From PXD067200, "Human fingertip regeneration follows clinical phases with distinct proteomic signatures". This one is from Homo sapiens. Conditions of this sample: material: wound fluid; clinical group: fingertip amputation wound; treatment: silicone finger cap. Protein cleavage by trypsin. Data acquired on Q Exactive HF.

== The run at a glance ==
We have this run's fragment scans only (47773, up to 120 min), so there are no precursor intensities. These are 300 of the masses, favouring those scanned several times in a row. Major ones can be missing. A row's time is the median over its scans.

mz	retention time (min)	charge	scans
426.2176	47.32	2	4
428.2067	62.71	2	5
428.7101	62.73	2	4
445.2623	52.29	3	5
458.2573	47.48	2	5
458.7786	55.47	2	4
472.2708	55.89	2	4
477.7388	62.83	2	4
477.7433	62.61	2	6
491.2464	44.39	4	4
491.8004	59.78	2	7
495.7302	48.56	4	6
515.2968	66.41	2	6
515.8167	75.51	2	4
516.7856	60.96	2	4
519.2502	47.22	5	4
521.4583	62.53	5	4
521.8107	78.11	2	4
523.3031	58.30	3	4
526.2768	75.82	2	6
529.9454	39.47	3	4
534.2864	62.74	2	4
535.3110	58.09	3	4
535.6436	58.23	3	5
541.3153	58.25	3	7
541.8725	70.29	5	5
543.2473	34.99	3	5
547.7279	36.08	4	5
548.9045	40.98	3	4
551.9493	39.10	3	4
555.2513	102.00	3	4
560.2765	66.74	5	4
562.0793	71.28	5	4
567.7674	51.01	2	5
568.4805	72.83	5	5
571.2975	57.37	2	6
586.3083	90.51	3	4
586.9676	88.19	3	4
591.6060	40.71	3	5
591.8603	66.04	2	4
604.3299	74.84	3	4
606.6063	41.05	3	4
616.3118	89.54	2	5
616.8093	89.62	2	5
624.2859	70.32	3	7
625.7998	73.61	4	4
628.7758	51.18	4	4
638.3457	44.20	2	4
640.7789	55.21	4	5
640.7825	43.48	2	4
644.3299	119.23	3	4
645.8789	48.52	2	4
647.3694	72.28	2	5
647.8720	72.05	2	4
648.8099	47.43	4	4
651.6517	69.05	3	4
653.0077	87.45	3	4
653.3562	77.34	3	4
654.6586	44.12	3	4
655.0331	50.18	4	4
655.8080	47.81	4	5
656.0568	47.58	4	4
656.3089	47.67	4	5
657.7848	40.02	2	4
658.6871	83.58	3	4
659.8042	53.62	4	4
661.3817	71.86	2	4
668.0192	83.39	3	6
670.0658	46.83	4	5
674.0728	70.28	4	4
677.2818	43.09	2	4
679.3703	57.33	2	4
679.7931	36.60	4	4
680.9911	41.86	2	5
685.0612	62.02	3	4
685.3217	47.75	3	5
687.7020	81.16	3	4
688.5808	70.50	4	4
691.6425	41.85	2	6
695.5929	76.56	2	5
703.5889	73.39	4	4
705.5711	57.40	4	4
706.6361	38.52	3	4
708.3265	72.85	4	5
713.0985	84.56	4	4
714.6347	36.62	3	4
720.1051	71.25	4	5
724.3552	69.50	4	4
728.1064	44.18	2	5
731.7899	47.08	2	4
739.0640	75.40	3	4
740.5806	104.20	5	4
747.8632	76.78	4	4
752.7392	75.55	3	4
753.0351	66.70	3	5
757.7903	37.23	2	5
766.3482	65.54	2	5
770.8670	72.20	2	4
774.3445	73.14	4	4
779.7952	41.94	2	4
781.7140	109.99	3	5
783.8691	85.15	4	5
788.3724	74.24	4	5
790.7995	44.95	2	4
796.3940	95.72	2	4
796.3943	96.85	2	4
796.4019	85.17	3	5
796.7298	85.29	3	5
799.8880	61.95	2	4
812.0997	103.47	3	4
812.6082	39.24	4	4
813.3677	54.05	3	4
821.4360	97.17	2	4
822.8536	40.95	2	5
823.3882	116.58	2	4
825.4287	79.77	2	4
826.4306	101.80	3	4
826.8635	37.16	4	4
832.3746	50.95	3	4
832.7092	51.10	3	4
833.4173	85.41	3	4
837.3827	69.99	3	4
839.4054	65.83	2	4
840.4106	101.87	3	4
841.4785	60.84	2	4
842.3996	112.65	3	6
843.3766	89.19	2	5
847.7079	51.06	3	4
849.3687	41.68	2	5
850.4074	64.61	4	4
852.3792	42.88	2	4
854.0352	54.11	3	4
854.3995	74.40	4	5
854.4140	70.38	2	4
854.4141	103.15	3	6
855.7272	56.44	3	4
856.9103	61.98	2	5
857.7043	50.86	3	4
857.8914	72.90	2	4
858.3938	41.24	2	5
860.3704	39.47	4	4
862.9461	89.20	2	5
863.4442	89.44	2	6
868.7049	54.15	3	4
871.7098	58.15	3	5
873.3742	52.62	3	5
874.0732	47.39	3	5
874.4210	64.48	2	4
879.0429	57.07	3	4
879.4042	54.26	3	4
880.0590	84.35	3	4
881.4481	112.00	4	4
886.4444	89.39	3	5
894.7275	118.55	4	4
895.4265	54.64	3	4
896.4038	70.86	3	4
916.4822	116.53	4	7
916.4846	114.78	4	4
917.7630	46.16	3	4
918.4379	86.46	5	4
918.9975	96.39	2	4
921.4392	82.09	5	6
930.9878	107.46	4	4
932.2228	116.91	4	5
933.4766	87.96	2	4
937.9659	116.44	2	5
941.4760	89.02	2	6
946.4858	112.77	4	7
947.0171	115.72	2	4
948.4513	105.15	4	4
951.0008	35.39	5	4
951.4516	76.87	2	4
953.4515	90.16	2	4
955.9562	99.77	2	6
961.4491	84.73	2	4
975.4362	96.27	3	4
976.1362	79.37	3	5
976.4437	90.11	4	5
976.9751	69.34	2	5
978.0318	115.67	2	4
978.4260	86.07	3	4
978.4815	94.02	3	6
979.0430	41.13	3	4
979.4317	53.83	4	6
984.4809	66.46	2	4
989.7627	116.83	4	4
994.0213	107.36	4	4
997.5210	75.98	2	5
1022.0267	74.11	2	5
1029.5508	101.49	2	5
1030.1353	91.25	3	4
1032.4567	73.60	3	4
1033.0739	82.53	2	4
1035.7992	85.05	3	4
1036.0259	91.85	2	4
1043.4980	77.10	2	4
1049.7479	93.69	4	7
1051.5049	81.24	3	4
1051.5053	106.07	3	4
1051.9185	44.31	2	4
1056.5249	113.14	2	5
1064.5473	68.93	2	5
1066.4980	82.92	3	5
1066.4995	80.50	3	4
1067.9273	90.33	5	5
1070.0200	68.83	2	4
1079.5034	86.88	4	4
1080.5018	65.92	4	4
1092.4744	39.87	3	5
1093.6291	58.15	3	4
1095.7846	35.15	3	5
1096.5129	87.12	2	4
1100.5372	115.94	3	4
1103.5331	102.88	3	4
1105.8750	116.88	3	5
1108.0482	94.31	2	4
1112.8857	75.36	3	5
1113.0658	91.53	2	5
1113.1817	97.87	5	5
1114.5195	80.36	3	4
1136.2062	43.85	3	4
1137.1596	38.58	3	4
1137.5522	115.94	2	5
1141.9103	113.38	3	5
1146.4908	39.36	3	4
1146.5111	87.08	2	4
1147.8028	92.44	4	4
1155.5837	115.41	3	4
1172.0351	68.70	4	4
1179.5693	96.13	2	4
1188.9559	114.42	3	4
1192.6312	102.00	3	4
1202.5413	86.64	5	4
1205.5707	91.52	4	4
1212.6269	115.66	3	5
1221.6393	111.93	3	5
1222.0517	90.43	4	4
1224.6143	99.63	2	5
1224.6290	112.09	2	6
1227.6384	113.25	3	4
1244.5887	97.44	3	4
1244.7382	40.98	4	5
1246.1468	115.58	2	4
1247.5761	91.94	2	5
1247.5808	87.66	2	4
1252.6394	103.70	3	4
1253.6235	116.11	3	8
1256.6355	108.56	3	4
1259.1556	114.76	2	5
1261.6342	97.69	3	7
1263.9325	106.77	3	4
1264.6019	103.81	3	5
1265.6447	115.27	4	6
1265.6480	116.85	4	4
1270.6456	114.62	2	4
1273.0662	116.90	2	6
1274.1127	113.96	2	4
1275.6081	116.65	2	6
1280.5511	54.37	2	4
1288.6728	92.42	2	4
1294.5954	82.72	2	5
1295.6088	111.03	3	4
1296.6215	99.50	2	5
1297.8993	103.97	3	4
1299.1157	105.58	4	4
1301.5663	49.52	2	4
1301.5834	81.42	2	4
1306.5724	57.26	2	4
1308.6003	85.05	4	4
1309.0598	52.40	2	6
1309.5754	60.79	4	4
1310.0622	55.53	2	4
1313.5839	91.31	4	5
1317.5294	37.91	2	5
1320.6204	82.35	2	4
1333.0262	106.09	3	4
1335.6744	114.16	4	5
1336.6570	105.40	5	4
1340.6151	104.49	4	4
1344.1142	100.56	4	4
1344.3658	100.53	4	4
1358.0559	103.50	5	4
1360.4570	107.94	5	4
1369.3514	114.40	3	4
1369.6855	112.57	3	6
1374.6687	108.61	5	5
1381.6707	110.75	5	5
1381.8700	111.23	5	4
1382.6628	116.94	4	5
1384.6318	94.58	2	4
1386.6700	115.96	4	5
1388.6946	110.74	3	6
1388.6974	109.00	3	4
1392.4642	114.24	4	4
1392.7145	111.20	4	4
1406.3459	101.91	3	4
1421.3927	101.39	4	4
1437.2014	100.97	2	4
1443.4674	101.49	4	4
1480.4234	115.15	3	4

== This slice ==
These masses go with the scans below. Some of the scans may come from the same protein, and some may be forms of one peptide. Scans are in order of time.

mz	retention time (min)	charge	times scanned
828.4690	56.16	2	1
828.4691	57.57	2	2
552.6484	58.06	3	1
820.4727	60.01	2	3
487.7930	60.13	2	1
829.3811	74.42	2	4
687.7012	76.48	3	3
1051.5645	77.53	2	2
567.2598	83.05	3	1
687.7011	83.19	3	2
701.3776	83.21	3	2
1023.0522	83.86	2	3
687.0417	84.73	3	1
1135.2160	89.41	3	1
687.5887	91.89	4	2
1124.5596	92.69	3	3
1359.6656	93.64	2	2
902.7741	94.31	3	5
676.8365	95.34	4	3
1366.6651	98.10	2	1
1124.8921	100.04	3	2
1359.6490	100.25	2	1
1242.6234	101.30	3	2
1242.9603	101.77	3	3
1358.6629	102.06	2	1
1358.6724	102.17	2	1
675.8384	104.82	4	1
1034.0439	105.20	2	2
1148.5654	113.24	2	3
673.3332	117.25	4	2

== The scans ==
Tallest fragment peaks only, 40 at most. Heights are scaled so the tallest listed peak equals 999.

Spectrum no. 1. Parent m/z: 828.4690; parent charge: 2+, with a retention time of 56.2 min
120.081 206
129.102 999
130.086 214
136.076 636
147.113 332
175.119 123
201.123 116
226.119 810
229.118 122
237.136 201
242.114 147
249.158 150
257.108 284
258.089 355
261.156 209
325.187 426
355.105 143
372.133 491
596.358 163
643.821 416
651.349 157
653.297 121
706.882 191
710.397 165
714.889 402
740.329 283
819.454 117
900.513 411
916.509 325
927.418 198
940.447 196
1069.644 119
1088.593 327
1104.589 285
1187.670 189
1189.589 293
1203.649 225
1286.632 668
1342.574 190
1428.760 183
Likeliest peptide: KVP[Oxidation]QVSTPTLVEVSR
Est. probability: 25%
Protein: Albumin (ALB, P02768), if the peptide is right
Fragment assignments:
900.513 → y8
714.889 → y13++
1088.593 → y10
1187.670 → y11
1428.760 → y13
175.119 → y1

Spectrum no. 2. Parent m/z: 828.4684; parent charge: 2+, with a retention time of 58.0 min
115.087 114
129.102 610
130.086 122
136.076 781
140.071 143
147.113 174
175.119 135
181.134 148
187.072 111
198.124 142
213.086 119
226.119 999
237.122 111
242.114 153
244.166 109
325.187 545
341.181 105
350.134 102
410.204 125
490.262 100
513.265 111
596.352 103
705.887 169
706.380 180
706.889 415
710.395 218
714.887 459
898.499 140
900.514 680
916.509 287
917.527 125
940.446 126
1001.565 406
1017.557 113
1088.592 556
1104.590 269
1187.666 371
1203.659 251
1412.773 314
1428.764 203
Likeliest peptide: KVP[Oxidation]QVSTPTLVEVSR
Est. probability: 50%
Protein: Albumin (ALB, P02768), if the peptide is right
Fragment assignments:
900.514 → y8
1088.592 → y10
714.887 → y13++
1001.565 → y9
1187.666 → y11
1428.764 → y13
706.380 → y13-NH3++
705.887 → y13-H2O++
175.119 → y1
341.181 → internal-VP[Oxidation]Q
490.262 → y4

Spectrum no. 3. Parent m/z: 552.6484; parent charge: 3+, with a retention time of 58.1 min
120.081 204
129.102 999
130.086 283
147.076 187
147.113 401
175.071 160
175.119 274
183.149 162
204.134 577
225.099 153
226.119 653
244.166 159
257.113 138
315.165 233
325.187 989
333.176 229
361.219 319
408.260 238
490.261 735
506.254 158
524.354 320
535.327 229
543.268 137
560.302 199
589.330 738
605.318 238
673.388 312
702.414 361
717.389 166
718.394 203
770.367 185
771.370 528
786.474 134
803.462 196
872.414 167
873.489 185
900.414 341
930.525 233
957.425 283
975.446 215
Likeliest peptide: KVPQVSTP[Oxidation]TLVEVSR
Est. probability: 30%
Not ruled out: KVP[Oxidation]QVSTPTLVEVSR, 10%
Positional isomers that this scan does not fully resolve.
Protein: Albumin (ALB, P02768), if the peptide is right
Fragment assignments (best match):
325.187 → internal-VPQ
589.330 → y5
490.261 → y4
702.414 → y6
361.219 → y3
175.119 → y1
315.165 → internal-QVS
535.327 → b5-NH3
803.462 → y7

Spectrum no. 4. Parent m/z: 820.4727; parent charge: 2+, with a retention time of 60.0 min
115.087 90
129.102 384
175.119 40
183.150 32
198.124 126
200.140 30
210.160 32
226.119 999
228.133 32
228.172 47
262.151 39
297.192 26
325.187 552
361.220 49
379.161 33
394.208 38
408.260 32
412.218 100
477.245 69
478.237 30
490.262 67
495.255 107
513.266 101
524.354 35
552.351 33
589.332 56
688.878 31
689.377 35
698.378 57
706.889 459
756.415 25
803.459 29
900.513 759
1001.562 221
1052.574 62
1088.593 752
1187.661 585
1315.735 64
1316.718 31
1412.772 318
Likeliest peptide: KVPQVSTPTLVEVSR
Est. probability: 99%
Protein: Albumin (ALB, P02768)
Fragment assignments:
226.119 → internal-PQ
900.513 → y8
1088.593 → y10
1187.661 → y11
325.187 → internal-VPQ
706.889 → y13++
1412.772 → y13
1001.562 → y9
198.124 → internal-PQ-CO
513.266 → internal-PQVST
412.218 → internal-PQVS
490.262 → y4
698.378 → y13-NH3++
589.332 → y5
361.220 → y3
228.172 → b2
175.119 → y1
262.151 → y2
524.354 → a5
552.351 → b5
210.160 → b2-H2O
228.133 → internal-QV
200.140 → internal-QV-CO
803.459 → y7

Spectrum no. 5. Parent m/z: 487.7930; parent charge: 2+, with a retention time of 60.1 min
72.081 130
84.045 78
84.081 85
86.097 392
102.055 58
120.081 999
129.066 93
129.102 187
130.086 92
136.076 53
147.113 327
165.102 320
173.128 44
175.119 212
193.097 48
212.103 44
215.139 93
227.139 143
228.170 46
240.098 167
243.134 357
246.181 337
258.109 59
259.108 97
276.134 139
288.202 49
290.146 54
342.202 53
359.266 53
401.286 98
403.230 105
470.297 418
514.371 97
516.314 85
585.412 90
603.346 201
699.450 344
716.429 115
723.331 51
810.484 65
Likeliest peptide: FQNALLVR[Methyl]
Est. probability: 20%
Not ruled out: FQNALIVR[Methyl], 20%
The sequence fits with Ile and with Leu.
Protein: Albumin (ALB, P02768), if the peptide is right
Fragment assignments (best match):
120.081 → Imm-F
86.097 → Imm-L/I
699.450 → y6
276.134 → b2
72.081 → Imm-V
401.286 → y3
259.108 → b2-NH3
514.371 → y4
585.412 → y5
84.045 → Imm-Q-NH3
810.484 → y7-NH3
288.202 → y2

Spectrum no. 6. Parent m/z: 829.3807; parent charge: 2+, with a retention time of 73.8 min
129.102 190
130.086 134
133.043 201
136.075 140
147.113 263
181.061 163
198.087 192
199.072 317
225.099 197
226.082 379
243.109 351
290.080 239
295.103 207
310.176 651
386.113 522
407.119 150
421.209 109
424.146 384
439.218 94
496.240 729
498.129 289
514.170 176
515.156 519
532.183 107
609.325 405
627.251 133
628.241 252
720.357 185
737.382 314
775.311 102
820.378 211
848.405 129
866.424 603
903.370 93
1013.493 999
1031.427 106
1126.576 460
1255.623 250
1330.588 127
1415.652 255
Likeliest peptide: QNC[Carbamidomethyl]ELFEQLGEYK
Est. probability: 99%
Protein: Albumin (ALB, P02768)
Fragment assignments:
1013.493 → y8
496.240 → y4
310.176 → y2
866.424 → y7
386.113 → b3-NH3
515.156 → b4-NH3
1126.576 → y9
609.325 → y5
226.082 → b2-NH3
243.109 → b2
737.382 → y6
147.113 → y1
1415.652 → y11
628.241 → b5-NH3
1255.623 → y10
290.080 → internal-C[Carbamidomethyl]E
820.378 → precursor-H2O++
133.043 → Imm-C(cam)
225.099 → b2-H2O
129.102 → y1-H2O
720.357 → y6-NH3
514.170 → b4-H2O
136.075 → Imm-Y
130.086 → y1-NH3
627.251 → b5-H2O
421.209 → y3-H2O
532.183 → b4
1031.427 → b8-H2O
775.311 → b6-NH3
439.218 → y3
903.370 → b7-H2O

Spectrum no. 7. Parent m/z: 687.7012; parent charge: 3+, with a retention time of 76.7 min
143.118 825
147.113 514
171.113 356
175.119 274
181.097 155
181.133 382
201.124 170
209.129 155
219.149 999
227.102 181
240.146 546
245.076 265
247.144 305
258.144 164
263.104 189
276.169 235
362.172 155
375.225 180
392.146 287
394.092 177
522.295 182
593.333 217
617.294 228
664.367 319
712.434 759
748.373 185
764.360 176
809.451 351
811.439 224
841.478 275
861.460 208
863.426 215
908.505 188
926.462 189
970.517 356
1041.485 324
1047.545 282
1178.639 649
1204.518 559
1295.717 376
Likeliest peptide: VFDEFKP[Oxidation]LVEEPQNLIK
Est. probability: 35%
Protein: Albumin (ALB, P02768), if the peptide is right
Fragment assignments:
219.149 → a2
712.434 → y6
147.113 → y1
1295.717 → y11
970.517 → y8
247.144 → b2
392.146 → internal-FDE
841.478 → y7
748.373 → b6-H2O
362.172 → b3

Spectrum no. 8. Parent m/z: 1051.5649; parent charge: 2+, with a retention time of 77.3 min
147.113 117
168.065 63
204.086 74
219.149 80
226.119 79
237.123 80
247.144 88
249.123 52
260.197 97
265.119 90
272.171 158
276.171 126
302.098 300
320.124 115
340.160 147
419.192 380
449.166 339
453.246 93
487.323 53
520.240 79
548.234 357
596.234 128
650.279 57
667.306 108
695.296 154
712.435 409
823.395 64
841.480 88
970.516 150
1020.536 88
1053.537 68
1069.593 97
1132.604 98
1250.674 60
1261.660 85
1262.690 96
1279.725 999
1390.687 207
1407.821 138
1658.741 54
Likeliest peptide: VFD[Carbamidomethyl]EFKPLVEEPQNLIK
Est. probability: 50%
Not ruled out: [Carbamidomethyl]-VFDEFKPLVEEPQNLIK, 40%
Positional isomers that this scan does not fully resolve.
Protein: Albumin (ALB, P02768)
Fragment assignments (best match):
1279.725 → y11
712.435 → y6
419.192 → b3
548.234 → b4
449.166 → internal-FD[Carbamidomethyl]E
302.098 → internal-D[Carbamidomethyl]E
1390.687 → b11
695.296 → b5
970.516 → y8
340.160 → internal-PQN
1407.821 → y12
596.234 → internal-FD[Carbamidomethyl]EF
276.171 → internal-FK
147.113 → y1
320.124 → internal-FD[Carbamidomethyl]
667.306 → a5
1132.604 → b9
1069.593 → y9
260.197 → y2
1262.690 → y11-NH3
453.246 → internal-PQNL
841.480 → y7
247.144 → b2
219.149 → a2
226.119 → internal-PQ
520.240 → a4
823.395 → b6
487.323 → y4

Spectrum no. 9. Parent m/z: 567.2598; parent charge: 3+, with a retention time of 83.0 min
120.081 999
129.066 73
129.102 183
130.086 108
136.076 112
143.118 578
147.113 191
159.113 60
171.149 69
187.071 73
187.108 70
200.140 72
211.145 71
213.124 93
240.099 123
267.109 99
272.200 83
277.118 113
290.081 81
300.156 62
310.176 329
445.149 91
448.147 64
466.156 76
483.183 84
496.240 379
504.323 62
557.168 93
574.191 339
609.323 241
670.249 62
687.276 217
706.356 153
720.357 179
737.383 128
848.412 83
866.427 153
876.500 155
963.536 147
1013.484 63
Compared with scan 6, the neutral mass is about 42.01 Da heavier. Recurring here: scan 6's y1, y2, y4, y5, y6 and y7. Shifted by that mass: scan 6's b4 to 574.191.
Likeliest peptide: [Acetyl]-QNC[Carbamidomethyl]ELFEQLGEYK
Est. probability: 85%
Protein: Albumin (ALB, P02768)
Fragment assignments:
120.081 → Imm-F
496.240 → y4
574.191 → b4
310.176 → y2
609.323 → y5
687.276 → b5
147.113 → y1
129.102 → y1-H2O
720.357 → y6-NH3
866.427 → y7
737.383 → y6
277.118 → internal-FE
136.076 → Imm-Y
130.086 → y1-NH3
267.109 → b2-H2O
557.168 → b4-NH3
445.149 → b3
848.412 → y7-H2O
290.081 → internal-C[Carbamidomethyl]E
187.071 → internal-GE
670.249 → b5-NH3
300.156 → internal-LGE

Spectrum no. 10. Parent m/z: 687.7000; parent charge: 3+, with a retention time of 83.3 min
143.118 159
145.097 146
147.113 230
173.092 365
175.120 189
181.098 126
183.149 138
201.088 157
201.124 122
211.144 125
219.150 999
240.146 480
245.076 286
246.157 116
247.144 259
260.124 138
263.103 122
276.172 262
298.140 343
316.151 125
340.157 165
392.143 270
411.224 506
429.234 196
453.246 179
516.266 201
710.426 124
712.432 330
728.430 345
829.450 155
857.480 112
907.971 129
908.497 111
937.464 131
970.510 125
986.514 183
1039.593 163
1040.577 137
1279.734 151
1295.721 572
Likeliest peptide: VFDEFKPLVEEP[Oxidation]QNLIK
Est. probability: 35%
Protein: Albumin (ALB, P02768), if the peptide is right
Fragment assignments:
219.150 → a2
1295.721 → y11
728.430 → y6
392.143 → internal-FDE
247.144 → b2
147.113 → y1
986.514 → y8
907.971 → y15++
857.480 → y7

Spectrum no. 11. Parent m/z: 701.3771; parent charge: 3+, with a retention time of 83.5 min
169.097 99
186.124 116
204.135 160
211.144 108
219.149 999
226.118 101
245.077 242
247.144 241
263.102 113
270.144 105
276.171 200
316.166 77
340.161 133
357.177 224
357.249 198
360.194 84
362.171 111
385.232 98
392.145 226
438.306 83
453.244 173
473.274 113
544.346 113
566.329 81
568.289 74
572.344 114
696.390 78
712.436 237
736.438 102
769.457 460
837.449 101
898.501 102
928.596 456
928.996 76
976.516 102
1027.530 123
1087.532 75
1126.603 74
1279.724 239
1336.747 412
Likeliest peptide: not identified

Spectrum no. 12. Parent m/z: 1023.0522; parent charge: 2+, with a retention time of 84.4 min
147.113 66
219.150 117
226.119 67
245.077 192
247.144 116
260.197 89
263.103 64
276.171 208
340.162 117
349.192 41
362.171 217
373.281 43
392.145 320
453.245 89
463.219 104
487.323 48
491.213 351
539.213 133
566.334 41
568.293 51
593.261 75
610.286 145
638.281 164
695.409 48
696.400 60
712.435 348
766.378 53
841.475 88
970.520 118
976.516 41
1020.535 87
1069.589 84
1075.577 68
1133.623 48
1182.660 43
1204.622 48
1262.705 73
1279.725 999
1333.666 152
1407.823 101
Likeliest peptide: VFDEFKPLVEEPQNLIK
Est. probability: 99%
Protein: Albumin (ALB, P02768)
Fragment assignments:
1279.725 → y11
491.213 → b4
712.435 → y6
392.145 → internal-FDE
362.171 → b3
276.171 → internal-FK
245.077 → internal-DE
638.281 → b5
1333.666 → b11
610.286 → a5
539.213 → internal-FDEF
970.520 → y8
340.162 → internal-PQN
219.150 → a2
247.144 → b2
463.219 → a4
1407.823 → y12
260.197 → y2
453.245 → internal-PQNL
841.475 → y7
1069.589 → y9
1262.705 → y11-NH3
1075.577 → b9
226.119 → internal-PQ
147.113 → y1
263.103 → internal-FD
766.378 → b6
568.293 → internal-PLVEE
487.323 → y4
1204.622 → b10
695.409 → y6-NH3
373.281 → y3
976.516 → b8

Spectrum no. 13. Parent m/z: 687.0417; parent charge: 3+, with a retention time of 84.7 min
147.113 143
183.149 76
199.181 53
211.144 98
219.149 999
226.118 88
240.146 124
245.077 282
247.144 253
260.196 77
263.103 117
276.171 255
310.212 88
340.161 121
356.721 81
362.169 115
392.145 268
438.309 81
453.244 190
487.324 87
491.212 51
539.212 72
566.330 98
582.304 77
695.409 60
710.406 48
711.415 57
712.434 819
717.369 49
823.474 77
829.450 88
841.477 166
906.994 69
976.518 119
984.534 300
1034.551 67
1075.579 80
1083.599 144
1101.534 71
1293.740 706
Relative to scan 12, this peptide measures about 14.01 Da heavier. The peaks in common include that scan's b4, b8, b9, y1, y2, y4, y6 and y7. Moved by the same mass: scan 12's y8 to 984.534, y9 to 1083.599, y11 to 1293.740.
Likeliest peptide: VFDEFKPLVE[Methyl]EPQNLIK
Est. probability: 90%
Protein: Albumin (ALB, P02768)
Fragment assignments:
219.149 → a2
712.434 → y6
1293.740 → y11
984.534 → y8
245.077 → internal-DE
392.145 → internal-FDE
276.171 → internal-FK
247.144 → b2
453.244 → internal-PQNL
841.477 → y7
1083.599 → y9
147.113 → y1
340.161 → internal-PQN
976.518 → b8
263.103 → internal-FD
362.169 → b3
211.144 → internal-PL
566.330 → internal-PQNLI
310.212 → internal-PLV
226.118 → internal-PQ
487.324 → y4
438.309 → internal-KPLV
356.721 → y6++
1075.579 → b9
260.196 → y2
823.474 → y7-H2O
183.149 → internal-PL-CO
539.212 → internal-FDEF
906.994 → y15++
695.409 → y6-NH3
711.415 → y12++
491.212 → b4

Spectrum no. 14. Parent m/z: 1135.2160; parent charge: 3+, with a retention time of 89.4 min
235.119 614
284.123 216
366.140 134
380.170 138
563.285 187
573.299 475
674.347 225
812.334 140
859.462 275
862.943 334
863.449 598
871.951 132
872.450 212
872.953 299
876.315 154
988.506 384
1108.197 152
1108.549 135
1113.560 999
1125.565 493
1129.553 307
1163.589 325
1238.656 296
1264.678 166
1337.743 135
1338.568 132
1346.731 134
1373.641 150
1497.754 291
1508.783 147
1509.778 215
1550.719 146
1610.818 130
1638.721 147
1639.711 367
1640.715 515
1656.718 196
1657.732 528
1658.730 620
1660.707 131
Likeliest peptide: RM[Oxidation]PC[Carbamidomethyl]AEDYLSVVLNQLC[Carbamidomethyl]VLHEK[Carboxymethyl]TPVSDR
Est. probability: 35%
Protein: Albumin (ALB, P02768), if the peptide is right
Fragment assignments:
573.299 → y5
1129.553 → precursor-NH3+++
674.347 → y6
1264.678 → y21++
1373.641 → b12-CH4SO
1550.719 → b13
812.334 → b7-CH4SO
1108.549 → y9-H2O
1338.568 → b11

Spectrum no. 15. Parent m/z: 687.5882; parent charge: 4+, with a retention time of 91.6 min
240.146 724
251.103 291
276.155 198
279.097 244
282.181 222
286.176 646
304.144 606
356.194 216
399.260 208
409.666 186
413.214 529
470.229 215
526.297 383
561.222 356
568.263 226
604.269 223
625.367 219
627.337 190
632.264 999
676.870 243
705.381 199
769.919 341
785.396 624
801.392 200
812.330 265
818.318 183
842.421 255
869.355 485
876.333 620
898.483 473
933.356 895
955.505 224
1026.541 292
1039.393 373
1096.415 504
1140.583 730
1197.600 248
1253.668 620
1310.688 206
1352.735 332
Likeliest peptide: RM[Oxidation]PC[Carbamidomethyl]AE[Carbamidomethyl]DYLSVVLNQLC[Carbamidomethyl]VLHEK
Est. probability: 85%
Protein: Albumin (ALB, P02768)
Fragment assignments:
632.264 → b5
933.356 → b7
1140.583 → y9
240.146 → b2-CH4SO
286.176 → internal-SVV
785.396 → y6
1253.668 → y10
304.144 → b2
413.214 → y3
1096.415 → b8
869.355 → b7-CH4SO
898.483 → y7
526.297 → y4
561.222 → b4
769.919 → y13++
1352.735 → y11
1026.541 → y8
251.103 → internal-DY-CO
279.097 → internal-DY
676.870 → y11++
568.263 → b5-CH4SO
604.269 → a5
625.367 → y5
356.194 → internal-LNQ
399.260 → internal-LSVV
276.155 → y2
627.337 → y10++
409.666 → b6++

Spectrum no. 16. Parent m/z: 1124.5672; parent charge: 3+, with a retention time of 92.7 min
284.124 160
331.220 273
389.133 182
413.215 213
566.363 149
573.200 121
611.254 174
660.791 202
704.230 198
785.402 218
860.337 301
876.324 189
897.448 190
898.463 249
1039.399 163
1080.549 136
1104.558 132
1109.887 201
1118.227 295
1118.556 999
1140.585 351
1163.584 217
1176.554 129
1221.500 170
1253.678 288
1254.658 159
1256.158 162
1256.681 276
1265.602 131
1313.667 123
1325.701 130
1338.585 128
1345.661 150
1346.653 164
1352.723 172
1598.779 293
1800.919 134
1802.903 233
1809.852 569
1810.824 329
Likeliest peptide: unassigned

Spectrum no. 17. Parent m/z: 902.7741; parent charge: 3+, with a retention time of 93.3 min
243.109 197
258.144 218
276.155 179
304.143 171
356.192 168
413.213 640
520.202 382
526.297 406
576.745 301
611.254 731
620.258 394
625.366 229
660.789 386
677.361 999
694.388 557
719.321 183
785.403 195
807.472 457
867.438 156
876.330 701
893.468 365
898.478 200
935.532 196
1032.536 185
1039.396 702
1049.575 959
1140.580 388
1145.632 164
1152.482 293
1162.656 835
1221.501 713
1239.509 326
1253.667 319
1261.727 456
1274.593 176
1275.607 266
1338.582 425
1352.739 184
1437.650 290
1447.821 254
Likeliest peptide: not identified

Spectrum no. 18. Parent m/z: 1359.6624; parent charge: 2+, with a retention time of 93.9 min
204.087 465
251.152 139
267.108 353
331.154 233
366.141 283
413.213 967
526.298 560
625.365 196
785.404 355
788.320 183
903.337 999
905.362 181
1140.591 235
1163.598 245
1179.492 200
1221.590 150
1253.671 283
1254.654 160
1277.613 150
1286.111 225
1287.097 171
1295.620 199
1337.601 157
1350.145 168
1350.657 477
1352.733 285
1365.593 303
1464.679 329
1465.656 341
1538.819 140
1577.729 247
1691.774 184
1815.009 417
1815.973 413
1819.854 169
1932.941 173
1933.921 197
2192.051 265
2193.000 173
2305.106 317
Likeliest peptide: [Formyl]-RM[Oxidation]PC[Carbamidomethyl]AEDYLSVVLNQLC[Carbamidomethyl]VLHEK
Est. probability: 35%
Protein: Albumin (ALB, P02768), if the peptide is right
Fragment assignments:
413.213 → y3
526.298 → y4
1350.657 → precursor-H2O++
1815.009 → y15
785.404 → y6
267.108 → internal-HE
1465.656 → b12
1352.733 → y11
1253.671 → y10
1140.591 → y9
1933.921 → b16
625.365 → y5
2193.000 → b18
1277.613 → b21-H2O++
1538.819 → y13
251.152 → internal-LH

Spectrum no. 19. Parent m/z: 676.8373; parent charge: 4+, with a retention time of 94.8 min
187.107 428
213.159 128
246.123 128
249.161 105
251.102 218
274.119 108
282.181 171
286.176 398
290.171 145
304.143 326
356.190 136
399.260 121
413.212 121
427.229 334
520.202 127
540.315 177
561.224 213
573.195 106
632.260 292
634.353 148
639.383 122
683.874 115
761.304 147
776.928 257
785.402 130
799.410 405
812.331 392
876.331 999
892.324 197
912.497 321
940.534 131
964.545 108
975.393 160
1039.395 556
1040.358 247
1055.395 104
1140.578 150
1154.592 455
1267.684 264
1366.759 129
Compared with scan 15, the neutral mass is about 43.00 Da lighter. Recurring here: that scan's b2, b4 and b5.
Likeliest peptide: RM[Oxidation]PC[Carbamidomethyl]AEDYLSVVLNQLC[Carbamidomethyl]VLHE[Methyl]K
Est. probability: 90%
Protein: Albumin (ALB, P02768)
Fragment assignments:
876.331 → b7
1039.395 → b8
1154.592 → y9
187.107 → internal-SV
799.410 → y6
286.176 → internal-SVV
812.331 → b7-CH4SO
427.229 → y3
304.143 → b2
912.497 → y7
632.260 → b5
1267.684 → y10
776.928 → y13++
561.224 → b4
540.315 → y4
975.393 → b8-CH4SO
634.353 → y10++
761.304 → b6
290.171 → y2
356.190 → internal-LNQ
1366.759 → y11
213.159 → internal-VL
520.202 → b8++
639.383 → y5
399.260 → internal-LSVV
683.874 → y11++
274.119 → internal-LC[Carbamidomethyl]
573.195 → internal-PC[Carbamidomethyl]AED

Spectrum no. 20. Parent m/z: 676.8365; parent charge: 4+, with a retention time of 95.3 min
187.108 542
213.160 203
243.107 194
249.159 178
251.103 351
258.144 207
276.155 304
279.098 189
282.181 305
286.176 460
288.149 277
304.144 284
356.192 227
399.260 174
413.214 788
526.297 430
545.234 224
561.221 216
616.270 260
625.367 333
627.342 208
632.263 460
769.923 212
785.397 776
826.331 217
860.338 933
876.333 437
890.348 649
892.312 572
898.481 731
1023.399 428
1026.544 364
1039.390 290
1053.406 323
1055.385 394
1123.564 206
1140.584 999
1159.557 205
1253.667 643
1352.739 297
Same precursor as scan 19 and at about the same time. A modification may sit on another residue here, which would move the fragments between the two sites. Recurring here: scan 19's b2, b4 and b5.
Likeliest peptide: RM[Oxidation]PC[Carbamidomethyl]AE[Methyl]DYLSVVLNQLC[Carbamidomethyl]VLHEK
Est. probability: 65%
Not ruled out: RM[Oxidation]PC[Carbamidomethyl]AED[Methyl]YLSVVLNQLC[Carbamidomethyl]VLHEK, 20%
Positional isomers that this scan does not fully resolve.
Protein: Albumin (ALB, P02768)
Fragment assignments (best match):
1140.584 → y9
413.214 → y3
785.397 → y6
898.481 → y7
890.348 → b7
1253.667 → y10
187.108 → internal-SV
286.176 → internal-SVV
632.263 → b5
526.297 → y4
1026.544 → y8
251.103 → internal-DY-CO
625.367 → y5
1053.406 → b8
276.155 → y2
1352.739 → y11
304.144 → b2
356.192 → internal-LNQ
561.221 → b4
769.923 → y13++
627.342 → y10++
258.144 → y2-H2O
1123.564 → y9-NH3
213.160 → internal-VL
243.107 → internal-NQ
279.098 → internal-DY
399.260 → internal-LSVV

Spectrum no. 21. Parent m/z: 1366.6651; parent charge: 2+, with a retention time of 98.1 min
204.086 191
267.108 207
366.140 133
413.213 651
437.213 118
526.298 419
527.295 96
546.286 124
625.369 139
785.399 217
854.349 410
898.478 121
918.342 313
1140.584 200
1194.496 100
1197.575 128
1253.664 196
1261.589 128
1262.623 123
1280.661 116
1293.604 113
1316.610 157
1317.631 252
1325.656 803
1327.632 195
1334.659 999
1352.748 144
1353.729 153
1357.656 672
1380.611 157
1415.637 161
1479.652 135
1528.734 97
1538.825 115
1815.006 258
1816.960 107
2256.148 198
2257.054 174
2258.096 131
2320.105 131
Against scan 15, this peptide measures about 15.01 Da lighter. Recurring here: scan 15's y3, y4, y5, y6, y7, y9, y10 and y11. Shifted by that mass: that scan's b7 to 918.342.
Likeliest peptide: [Acetyl]-RM[Oxidation]PC[Carbamidomethyl]AEDYLSVVLNQLC[Carbamidomethyl]VLHEK
Est. probability: 80%
Protein: Albumin (ALB, P02768), if the peptide is right
Fragment assignments:
1334.659 → precursor-CH4SO++
1357.656 → precursor-H2O++
413.213 → y3
526.298 → y4
854.349 → b7-CH4SO
918.342 → b7
1815.006 → y15
785.399 → y6
267.108 → internal-HE
1140.584 → y9
1253.664 → y10
1380.611 → b11
1352.748 → y11
625.369 → y5
1479.652 → b12
2320.105 → b19
898.478 → y7
1538.825 → y13
1293.604 → b21++
1194.496 → b9

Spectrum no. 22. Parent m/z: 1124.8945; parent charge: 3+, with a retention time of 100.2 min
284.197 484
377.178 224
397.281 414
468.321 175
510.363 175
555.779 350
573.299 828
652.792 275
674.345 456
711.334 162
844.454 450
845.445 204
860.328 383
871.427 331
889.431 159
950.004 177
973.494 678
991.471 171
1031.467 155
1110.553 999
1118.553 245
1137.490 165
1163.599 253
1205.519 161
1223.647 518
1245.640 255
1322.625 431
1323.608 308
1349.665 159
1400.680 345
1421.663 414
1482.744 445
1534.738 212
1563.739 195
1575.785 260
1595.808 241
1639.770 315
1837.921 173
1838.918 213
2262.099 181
Likeliest peptide: RMPC[Carbamidomethyl]AEDYLSVVLNQLC[Carbamidomethyl]VLHEK[Carbamyl]TPVSDR
Est. probability: 40%
Protein: Albumin (ALB, P02768), if the peptide is right
Fragment assignments:
573.299 → y5
674.345 → y6
1421.663 → b12
860.328 → b7
1400.680 → b23++
652.792 → b11-H2O++
377.178 → y3
1838.918 → y15
1534.738 → b13
845.445 → y7
2262.099 → b19
711.334 → b12++
1205.519 → b10-H2O

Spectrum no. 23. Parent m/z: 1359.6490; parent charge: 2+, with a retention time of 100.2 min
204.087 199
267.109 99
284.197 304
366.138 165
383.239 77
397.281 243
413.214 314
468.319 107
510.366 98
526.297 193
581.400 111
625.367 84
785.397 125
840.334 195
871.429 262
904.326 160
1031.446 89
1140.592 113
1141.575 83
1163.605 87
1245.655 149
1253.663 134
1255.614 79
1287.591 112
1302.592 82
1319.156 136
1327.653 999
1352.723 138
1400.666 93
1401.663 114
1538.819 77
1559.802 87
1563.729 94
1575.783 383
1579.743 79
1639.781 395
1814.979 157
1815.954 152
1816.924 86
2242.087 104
Likeliest peptide: [Formyl]-RM[Oxidation]PC[Carbamidomethyl]AEDYLSVVLNQLC[Carbamidomethyl]VLHEK
Est. probability: 35%
Protein: Albumin (ALB, P02768), if the peptide is right
Fragment assignments:
1327.653 → precursor-CH4SO++
413.214 → y3
840.334 → b7-CH4SO
526.297 → y4
904.326 → b7
1814.979 → y15
1352.723 → y11
1253.663 → y10
785.397 → y6
1140.592 → y9
2242.087 → b19-CH4SO
625.367 → y5
1538.819 → y13

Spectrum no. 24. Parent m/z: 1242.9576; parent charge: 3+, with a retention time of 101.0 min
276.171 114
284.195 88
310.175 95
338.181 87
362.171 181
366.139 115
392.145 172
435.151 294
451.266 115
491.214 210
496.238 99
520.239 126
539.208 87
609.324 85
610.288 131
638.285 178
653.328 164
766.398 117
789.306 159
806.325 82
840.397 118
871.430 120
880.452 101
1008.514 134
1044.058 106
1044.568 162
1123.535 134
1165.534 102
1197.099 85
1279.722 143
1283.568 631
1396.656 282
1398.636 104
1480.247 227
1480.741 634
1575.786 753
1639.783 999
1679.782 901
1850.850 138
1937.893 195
Likeliest peptide: VFDEFK[Carbamyl]PLVEEPQNLIKQNC[Carbamidomethyl]ELFEQLGEYK
Est. probability: 25%
Protein: Albumin (ALB, P02768), if the peptide is right
Fragment assignments:
491.214 → b4
362.171 → b3
638.285 → b5
610.288 → a5
1398.636 → y11-NH3
496.238 → y4
310.175 → y2
609.324 → y5

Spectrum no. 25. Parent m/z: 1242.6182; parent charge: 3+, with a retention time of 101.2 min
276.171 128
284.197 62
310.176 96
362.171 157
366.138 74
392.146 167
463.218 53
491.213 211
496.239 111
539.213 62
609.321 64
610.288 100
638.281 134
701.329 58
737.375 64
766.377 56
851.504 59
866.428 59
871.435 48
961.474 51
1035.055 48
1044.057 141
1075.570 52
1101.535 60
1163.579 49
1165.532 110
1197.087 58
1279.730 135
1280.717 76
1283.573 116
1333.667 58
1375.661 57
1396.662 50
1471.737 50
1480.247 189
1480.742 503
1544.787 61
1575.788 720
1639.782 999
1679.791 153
Likeliest peptide: no reliable match

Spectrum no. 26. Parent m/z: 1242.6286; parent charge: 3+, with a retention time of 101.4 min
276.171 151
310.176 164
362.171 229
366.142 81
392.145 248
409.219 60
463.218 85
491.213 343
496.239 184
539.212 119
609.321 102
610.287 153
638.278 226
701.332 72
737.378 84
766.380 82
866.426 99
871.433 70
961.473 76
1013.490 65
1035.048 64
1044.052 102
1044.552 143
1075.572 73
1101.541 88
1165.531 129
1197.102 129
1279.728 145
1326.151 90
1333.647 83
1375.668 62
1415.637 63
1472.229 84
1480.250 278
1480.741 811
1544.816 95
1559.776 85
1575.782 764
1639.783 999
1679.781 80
Likeliest peptide: VFDEFKPLVEEPQNLIK[Trimethyl]QNC[Carbamidomethyl]ELFEQLGEYK
Est. probability: 35%
Protein: Albumin (ALB, P02768), if the peptide is right
Fragment assignments:
1480.741 → y24++
491.213 → b4
392.145 → internal-FDE
362.171 → b3
638.278 → b5
496.239 → y4
310.176 → y2
610.287 → a5
276.171 → internal-FK
1197.102 → y19++
539.212 → internal-FDEF
609.321 → y5
866.426 → y7
1544.816 → y25++
1326.151 → y21++
463.218 → a4
1472.229 → y24-NH3++
737.378 → y6
1333.647 → b11
766.380 → b6
1075.572 → b9
1013.490 → y8
1415.637 → y11
1375.668 → y22++

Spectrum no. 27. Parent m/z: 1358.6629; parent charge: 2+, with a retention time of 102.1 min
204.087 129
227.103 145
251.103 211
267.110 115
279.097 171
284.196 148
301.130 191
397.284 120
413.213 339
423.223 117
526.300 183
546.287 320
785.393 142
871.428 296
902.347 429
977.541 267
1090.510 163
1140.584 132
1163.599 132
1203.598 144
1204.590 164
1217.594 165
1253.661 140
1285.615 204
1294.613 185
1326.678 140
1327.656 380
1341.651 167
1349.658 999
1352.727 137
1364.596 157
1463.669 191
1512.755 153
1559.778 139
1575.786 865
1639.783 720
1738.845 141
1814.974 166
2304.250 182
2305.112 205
Likeliest peptide: [Delta:H(2)C(2)]-RM[Oxidation]PC[Carbamidomethyl]AEDYLSVVLNQLC[Carbamidomethyl]VLHEK
Est. probability: 35%
Protein: Albumin (ALB, P02768), if the peptide is right
Fragment assignments:
1349.658 → precursor-H2O++
902.347 → b7
413.213 → y3
1285.615 → b21++
1463.669 → b12
526.300 → y4
1814.974 → y15
1364.596 → b11
1512.755 → b13-CH4SO
785.393 → y6
1253.661 → y10
1352.727 → y11
1140.584 → y9

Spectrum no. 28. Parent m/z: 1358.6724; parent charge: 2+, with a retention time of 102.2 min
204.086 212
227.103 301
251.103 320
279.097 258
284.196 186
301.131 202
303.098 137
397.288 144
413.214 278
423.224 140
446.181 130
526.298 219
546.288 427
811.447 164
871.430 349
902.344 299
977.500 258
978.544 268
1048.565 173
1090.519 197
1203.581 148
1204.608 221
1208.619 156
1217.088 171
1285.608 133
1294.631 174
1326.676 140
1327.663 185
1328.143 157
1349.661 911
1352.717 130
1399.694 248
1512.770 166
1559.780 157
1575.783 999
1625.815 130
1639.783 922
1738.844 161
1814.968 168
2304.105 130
Likeliest peptide: [Acetyl]-RMPC[Carbamidomethyl]AEDYLSVVLNQLC[Carbamidomethyl]VLHEK
Est. probability: 35%
Protein: Albumin (ALB, P02768), if the peptide is right
Fragment assignments:
1349.661 → precursor-H2O++
902.344 → b7
413.214 → y3
526.298 → y4
1814.968 → y15
1285.608 → b21++
1352.717 → y11
2304.105 → b19

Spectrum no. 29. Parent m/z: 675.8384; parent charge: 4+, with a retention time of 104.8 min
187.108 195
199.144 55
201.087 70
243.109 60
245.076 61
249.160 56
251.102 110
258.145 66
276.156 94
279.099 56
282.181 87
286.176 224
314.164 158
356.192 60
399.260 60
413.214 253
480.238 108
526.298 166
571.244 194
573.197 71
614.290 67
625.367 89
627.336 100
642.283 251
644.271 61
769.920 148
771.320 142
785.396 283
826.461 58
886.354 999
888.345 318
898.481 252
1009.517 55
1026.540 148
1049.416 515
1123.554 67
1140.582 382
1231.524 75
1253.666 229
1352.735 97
Compared with scan 15, this peptide measures about 47.00 Da lighter. Shared peaks include scan 15's y6, y7, y8, y9, y10, y10++, y11 and y13++. Moved by the same mass: scan 15's b7 to 886.354, b8 to 1049.416.
Likeliest peptide: [Delta:H(2)C(2)]-RMPC[Carbamidomethyl]AEDYLSVVLNQLC[Carbamidomethyl]VLHEK
Est. probability: 85%
Protein: Albumin (ALB, P02768)
Fragment assignments:
886.354 → b7
1049.416 → b8
1140.582 → y9
785.396 → y6
413.214 → y3
898.481 → y7
642.283 → b5
1253.666 → y10
286.176 → internal-SVV
187.108 → internal-SV
571.244 → b4
526.298 → y4
314.164 → b2
769.920 → y13++
1026.540 → y8
771.320 → b6
251.102 → internal-DY-CO
627.336 → y10++
1352.735 → y11
276.156 → y2
625.367 → y5
1231.524 → b10-H2O
573.197 → internal-PC[Carbamidomethyl]AED
201.087 → internal-AE
614.290 → a5
1123.554 → y9-NH3
258.145 → y2-H2O
245.076 → internal-ED
243.109 → internal-NQ
356.192 → internal-LNQ
399.260 → internal-LSVV
826.461 → y14++
279.099 → internal-DY
1009.517 → y8-NH3
199.144 → internal-VV

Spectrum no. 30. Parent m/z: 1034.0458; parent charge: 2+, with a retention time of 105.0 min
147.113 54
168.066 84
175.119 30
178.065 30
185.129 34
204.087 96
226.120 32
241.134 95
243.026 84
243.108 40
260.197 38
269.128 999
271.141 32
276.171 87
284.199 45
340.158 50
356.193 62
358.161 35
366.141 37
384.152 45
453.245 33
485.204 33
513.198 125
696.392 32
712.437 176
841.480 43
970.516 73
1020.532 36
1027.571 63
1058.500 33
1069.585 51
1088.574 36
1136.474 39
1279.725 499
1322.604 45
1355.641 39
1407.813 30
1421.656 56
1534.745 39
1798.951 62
Likeliest peptide: no reliable match

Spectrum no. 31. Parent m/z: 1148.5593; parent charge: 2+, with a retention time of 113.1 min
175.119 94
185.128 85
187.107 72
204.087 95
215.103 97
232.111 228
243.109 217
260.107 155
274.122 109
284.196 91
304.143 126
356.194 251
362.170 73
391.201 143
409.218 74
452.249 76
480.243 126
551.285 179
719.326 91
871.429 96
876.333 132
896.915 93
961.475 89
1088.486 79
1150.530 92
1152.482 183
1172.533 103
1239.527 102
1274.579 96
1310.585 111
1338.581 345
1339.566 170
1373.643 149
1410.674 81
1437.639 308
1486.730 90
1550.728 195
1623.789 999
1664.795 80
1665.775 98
Compared with scan 19, this peptide measures about 408.22 Da lighter. Shared peaks include scan 19's b2 and b7. Shifted by that mass: that scan's y6 to 391.201 (y3 here).
Likeliest peptide: RM[Oxidation]PC[Carbamidomethyl]AEDYLSVVLNQLC[Carbamidomethyl]VL
Est. probability: 98%
Protein: Albumin (ALB, P02768)
Fragment assignments:
1338.581 → b11
1437.639 → b12
356.194 → internal-LNQ
1550.728 → b13
1152.482 → b9
1373.643 → b12-CH4SO
391.201 → y3
876.333 → b7
304.143 → b2
1310.585 → a11
1239.527 → b10
1274.579 → b11-CH4SO
896.915 → b15++
719.326 → b12++
1486.730 → b13-CH4SO
1664.795 → b14
1088.486 → b9-CH4SO

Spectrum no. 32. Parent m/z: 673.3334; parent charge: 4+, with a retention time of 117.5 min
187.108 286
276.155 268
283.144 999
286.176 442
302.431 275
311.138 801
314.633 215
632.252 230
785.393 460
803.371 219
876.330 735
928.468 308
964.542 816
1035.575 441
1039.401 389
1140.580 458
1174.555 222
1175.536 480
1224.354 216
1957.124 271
Likeliest peptide: RM[Oxidation]PC[Carbamidomethyl]AEDYLSVVLNQLC[Carbamidomethyl]VLHEK
Est. probability: 40%
Protein: Albumin (ALB, P02768), if the peptide is right
Fragment assignments:
876.330 → b7
785.393 → y6
1140.580 → y9
286.176 → internal-SVV
1039.401 → b8
276.155 → y2

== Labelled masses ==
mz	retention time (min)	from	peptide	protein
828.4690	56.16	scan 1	KVP[Oxidation]QVSTPTLVEVSR (only a guess)	ALB, if the peptide is right
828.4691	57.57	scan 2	KVP[Oxidation]QVSTPTLVEVSR (uncertain)	ALB, if the peptide is right
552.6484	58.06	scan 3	KVPQVSTP[Oxidation]TLVEVSR (only a guess)	ALB, if the peptide is right
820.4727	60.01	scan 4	KVPQVSTPTLVEVSR	ALB
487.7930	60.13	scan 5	FQNALLVR[Methyl] (only a guess)	ALB, if the peptide is right
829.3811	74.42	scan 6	QNC[Carbamidomethyl]ELFEQLGEYK	ALB
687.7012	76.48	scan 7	VFDEFKP[Oxidation]LVEEPQNLIK (only a guess)	ALB, if the peptide is right
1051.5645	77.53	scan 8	VFD[Carbamidomethyl]EFKPLVEEPQNLIK (site uncertain)	ALB
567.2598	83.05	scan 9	[Acetyl]-QNC[Carbamidomethyl]ELFEQLGEYK	ALB
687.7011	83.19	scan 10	VFDEFKPLVEEP[Oxidation]QNLIK (only a guess)	ALB, if the peptide is right
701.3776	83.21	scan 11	unassigned	-
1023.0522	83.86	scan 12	VFDEFKPLVEEPQNLIK	ALB
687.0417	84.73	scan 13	VFDEFKPLVE[Methyl]EPQNLIK	ALB
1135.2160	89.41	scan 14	RM[Oxidation]PC[Carbamidomethyl]AEDYLSVVLNQLC[Carbamidomethyl]VLHEK[Carboxymethyl]TPVSDR (only a guess)	ALB, if the peptide is right
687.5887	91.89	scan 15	RM[Oxidation]PC[Carbamidomethyl]AE[Carbamidomethyl]DYLSVVLNQLC[Carbamidomethyl]VLHEK	ALB
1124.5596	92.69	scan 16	unassigned	-
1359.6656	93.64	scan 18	[Formyl]-RM[Oxidation]PC[Carbamidomethyl]AEDYLSVVLNQLC[Carbamidomethyl]VLHEK (only a guess)	ALB, if the peptide is right
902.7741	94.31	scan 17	unassigned	-
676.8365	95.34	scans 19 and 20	RM[Oxidation]PC[Carbamidomethyl]AEDYLSVVLNQLC[Carbamidomethyl]VLHE[Methyl]K	ALB
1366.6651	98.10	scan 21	[Acetyl]-RM[Oxidation]PC[Carbamidomethyl]AEDYLSVVLNQLC[Carbamidomethyl]VLHEK (uncertain)	ALB, if the peptide is right
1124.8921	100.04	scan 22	RMPC[Carbamidomethyl]AEDYLSVVLNQLC[Carbamidomethyl]VLHEK[Carbamyl]TPVSDR (only a guess)	ALB, if the peptide is right
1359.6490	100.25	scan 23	[Formyl]-RM[Oxidation]PC[Carbamidomethyl]AEDYLSVVLNQLC[Carbamidomethyl]VLHEK (only a guess)	ALB, if the peptide is right
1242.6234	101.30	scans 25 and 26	VFDEFKPLVEEPQNLIK[Trimethyl]QNC[Carbamidomethyl]ELFEQLGEYK (only a guess)	ALB, if the peptide is right
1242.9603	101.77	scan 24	VFDEFK[Carbamyl]PLVEEPQNLIKQNC[Carbamidomethyl]ELFEQLGEYK (only a guess)	ALB, if the peptide is right
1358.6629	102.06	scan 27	[Delta:H(2)C(2)]-RM[Oxidation]PC[Carbamidomethyl]AEDYLSVVLNQLC[Carbamidomethyl]VLHEK (only a guess)	ALB, if the peptide is right
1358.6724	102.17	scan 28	[Acetyl]-RMPC[Carbamidomethyl]AEDYLSVVLNQLC[Carbamidomethyl]VLHEK (only a guess)	ALB, if the peptide is right
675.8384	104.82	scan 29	[Delta:H(2)C(2)]-RMPC[Carbamidomethyl]AEDYLSVVLNQLC[Carbamidomethyl]VLHEK	ALB
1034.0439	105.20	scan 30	unassigned	-
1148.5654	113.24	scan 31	RM[Oxidation]PC[Carbamidomethyl]AEDYLSVVLNQLC[Carbamidomethyl]VL	ALB
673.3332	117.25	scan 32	RM[Oxidation]PC[Carbamidomethyl]AEDYLSVVLNQLC[Carbamidomethyl]VLHEK (only a guess)	ALB, if the peptide is right

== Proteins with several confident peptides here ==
- Scans 4, 6, 8, 9, 12, 13, 15, 19, 20, 29 and 31: 5 peptides of Albumin (ALB, P02768). These scans cover residues 397-426, 438-452 and 469-490 of its 609 residues. Scans 1, 2, 3, 5, 7, 10, 14, 18, 21, 22, 23, 24, 26, 27, 28 and 32 may belong here too.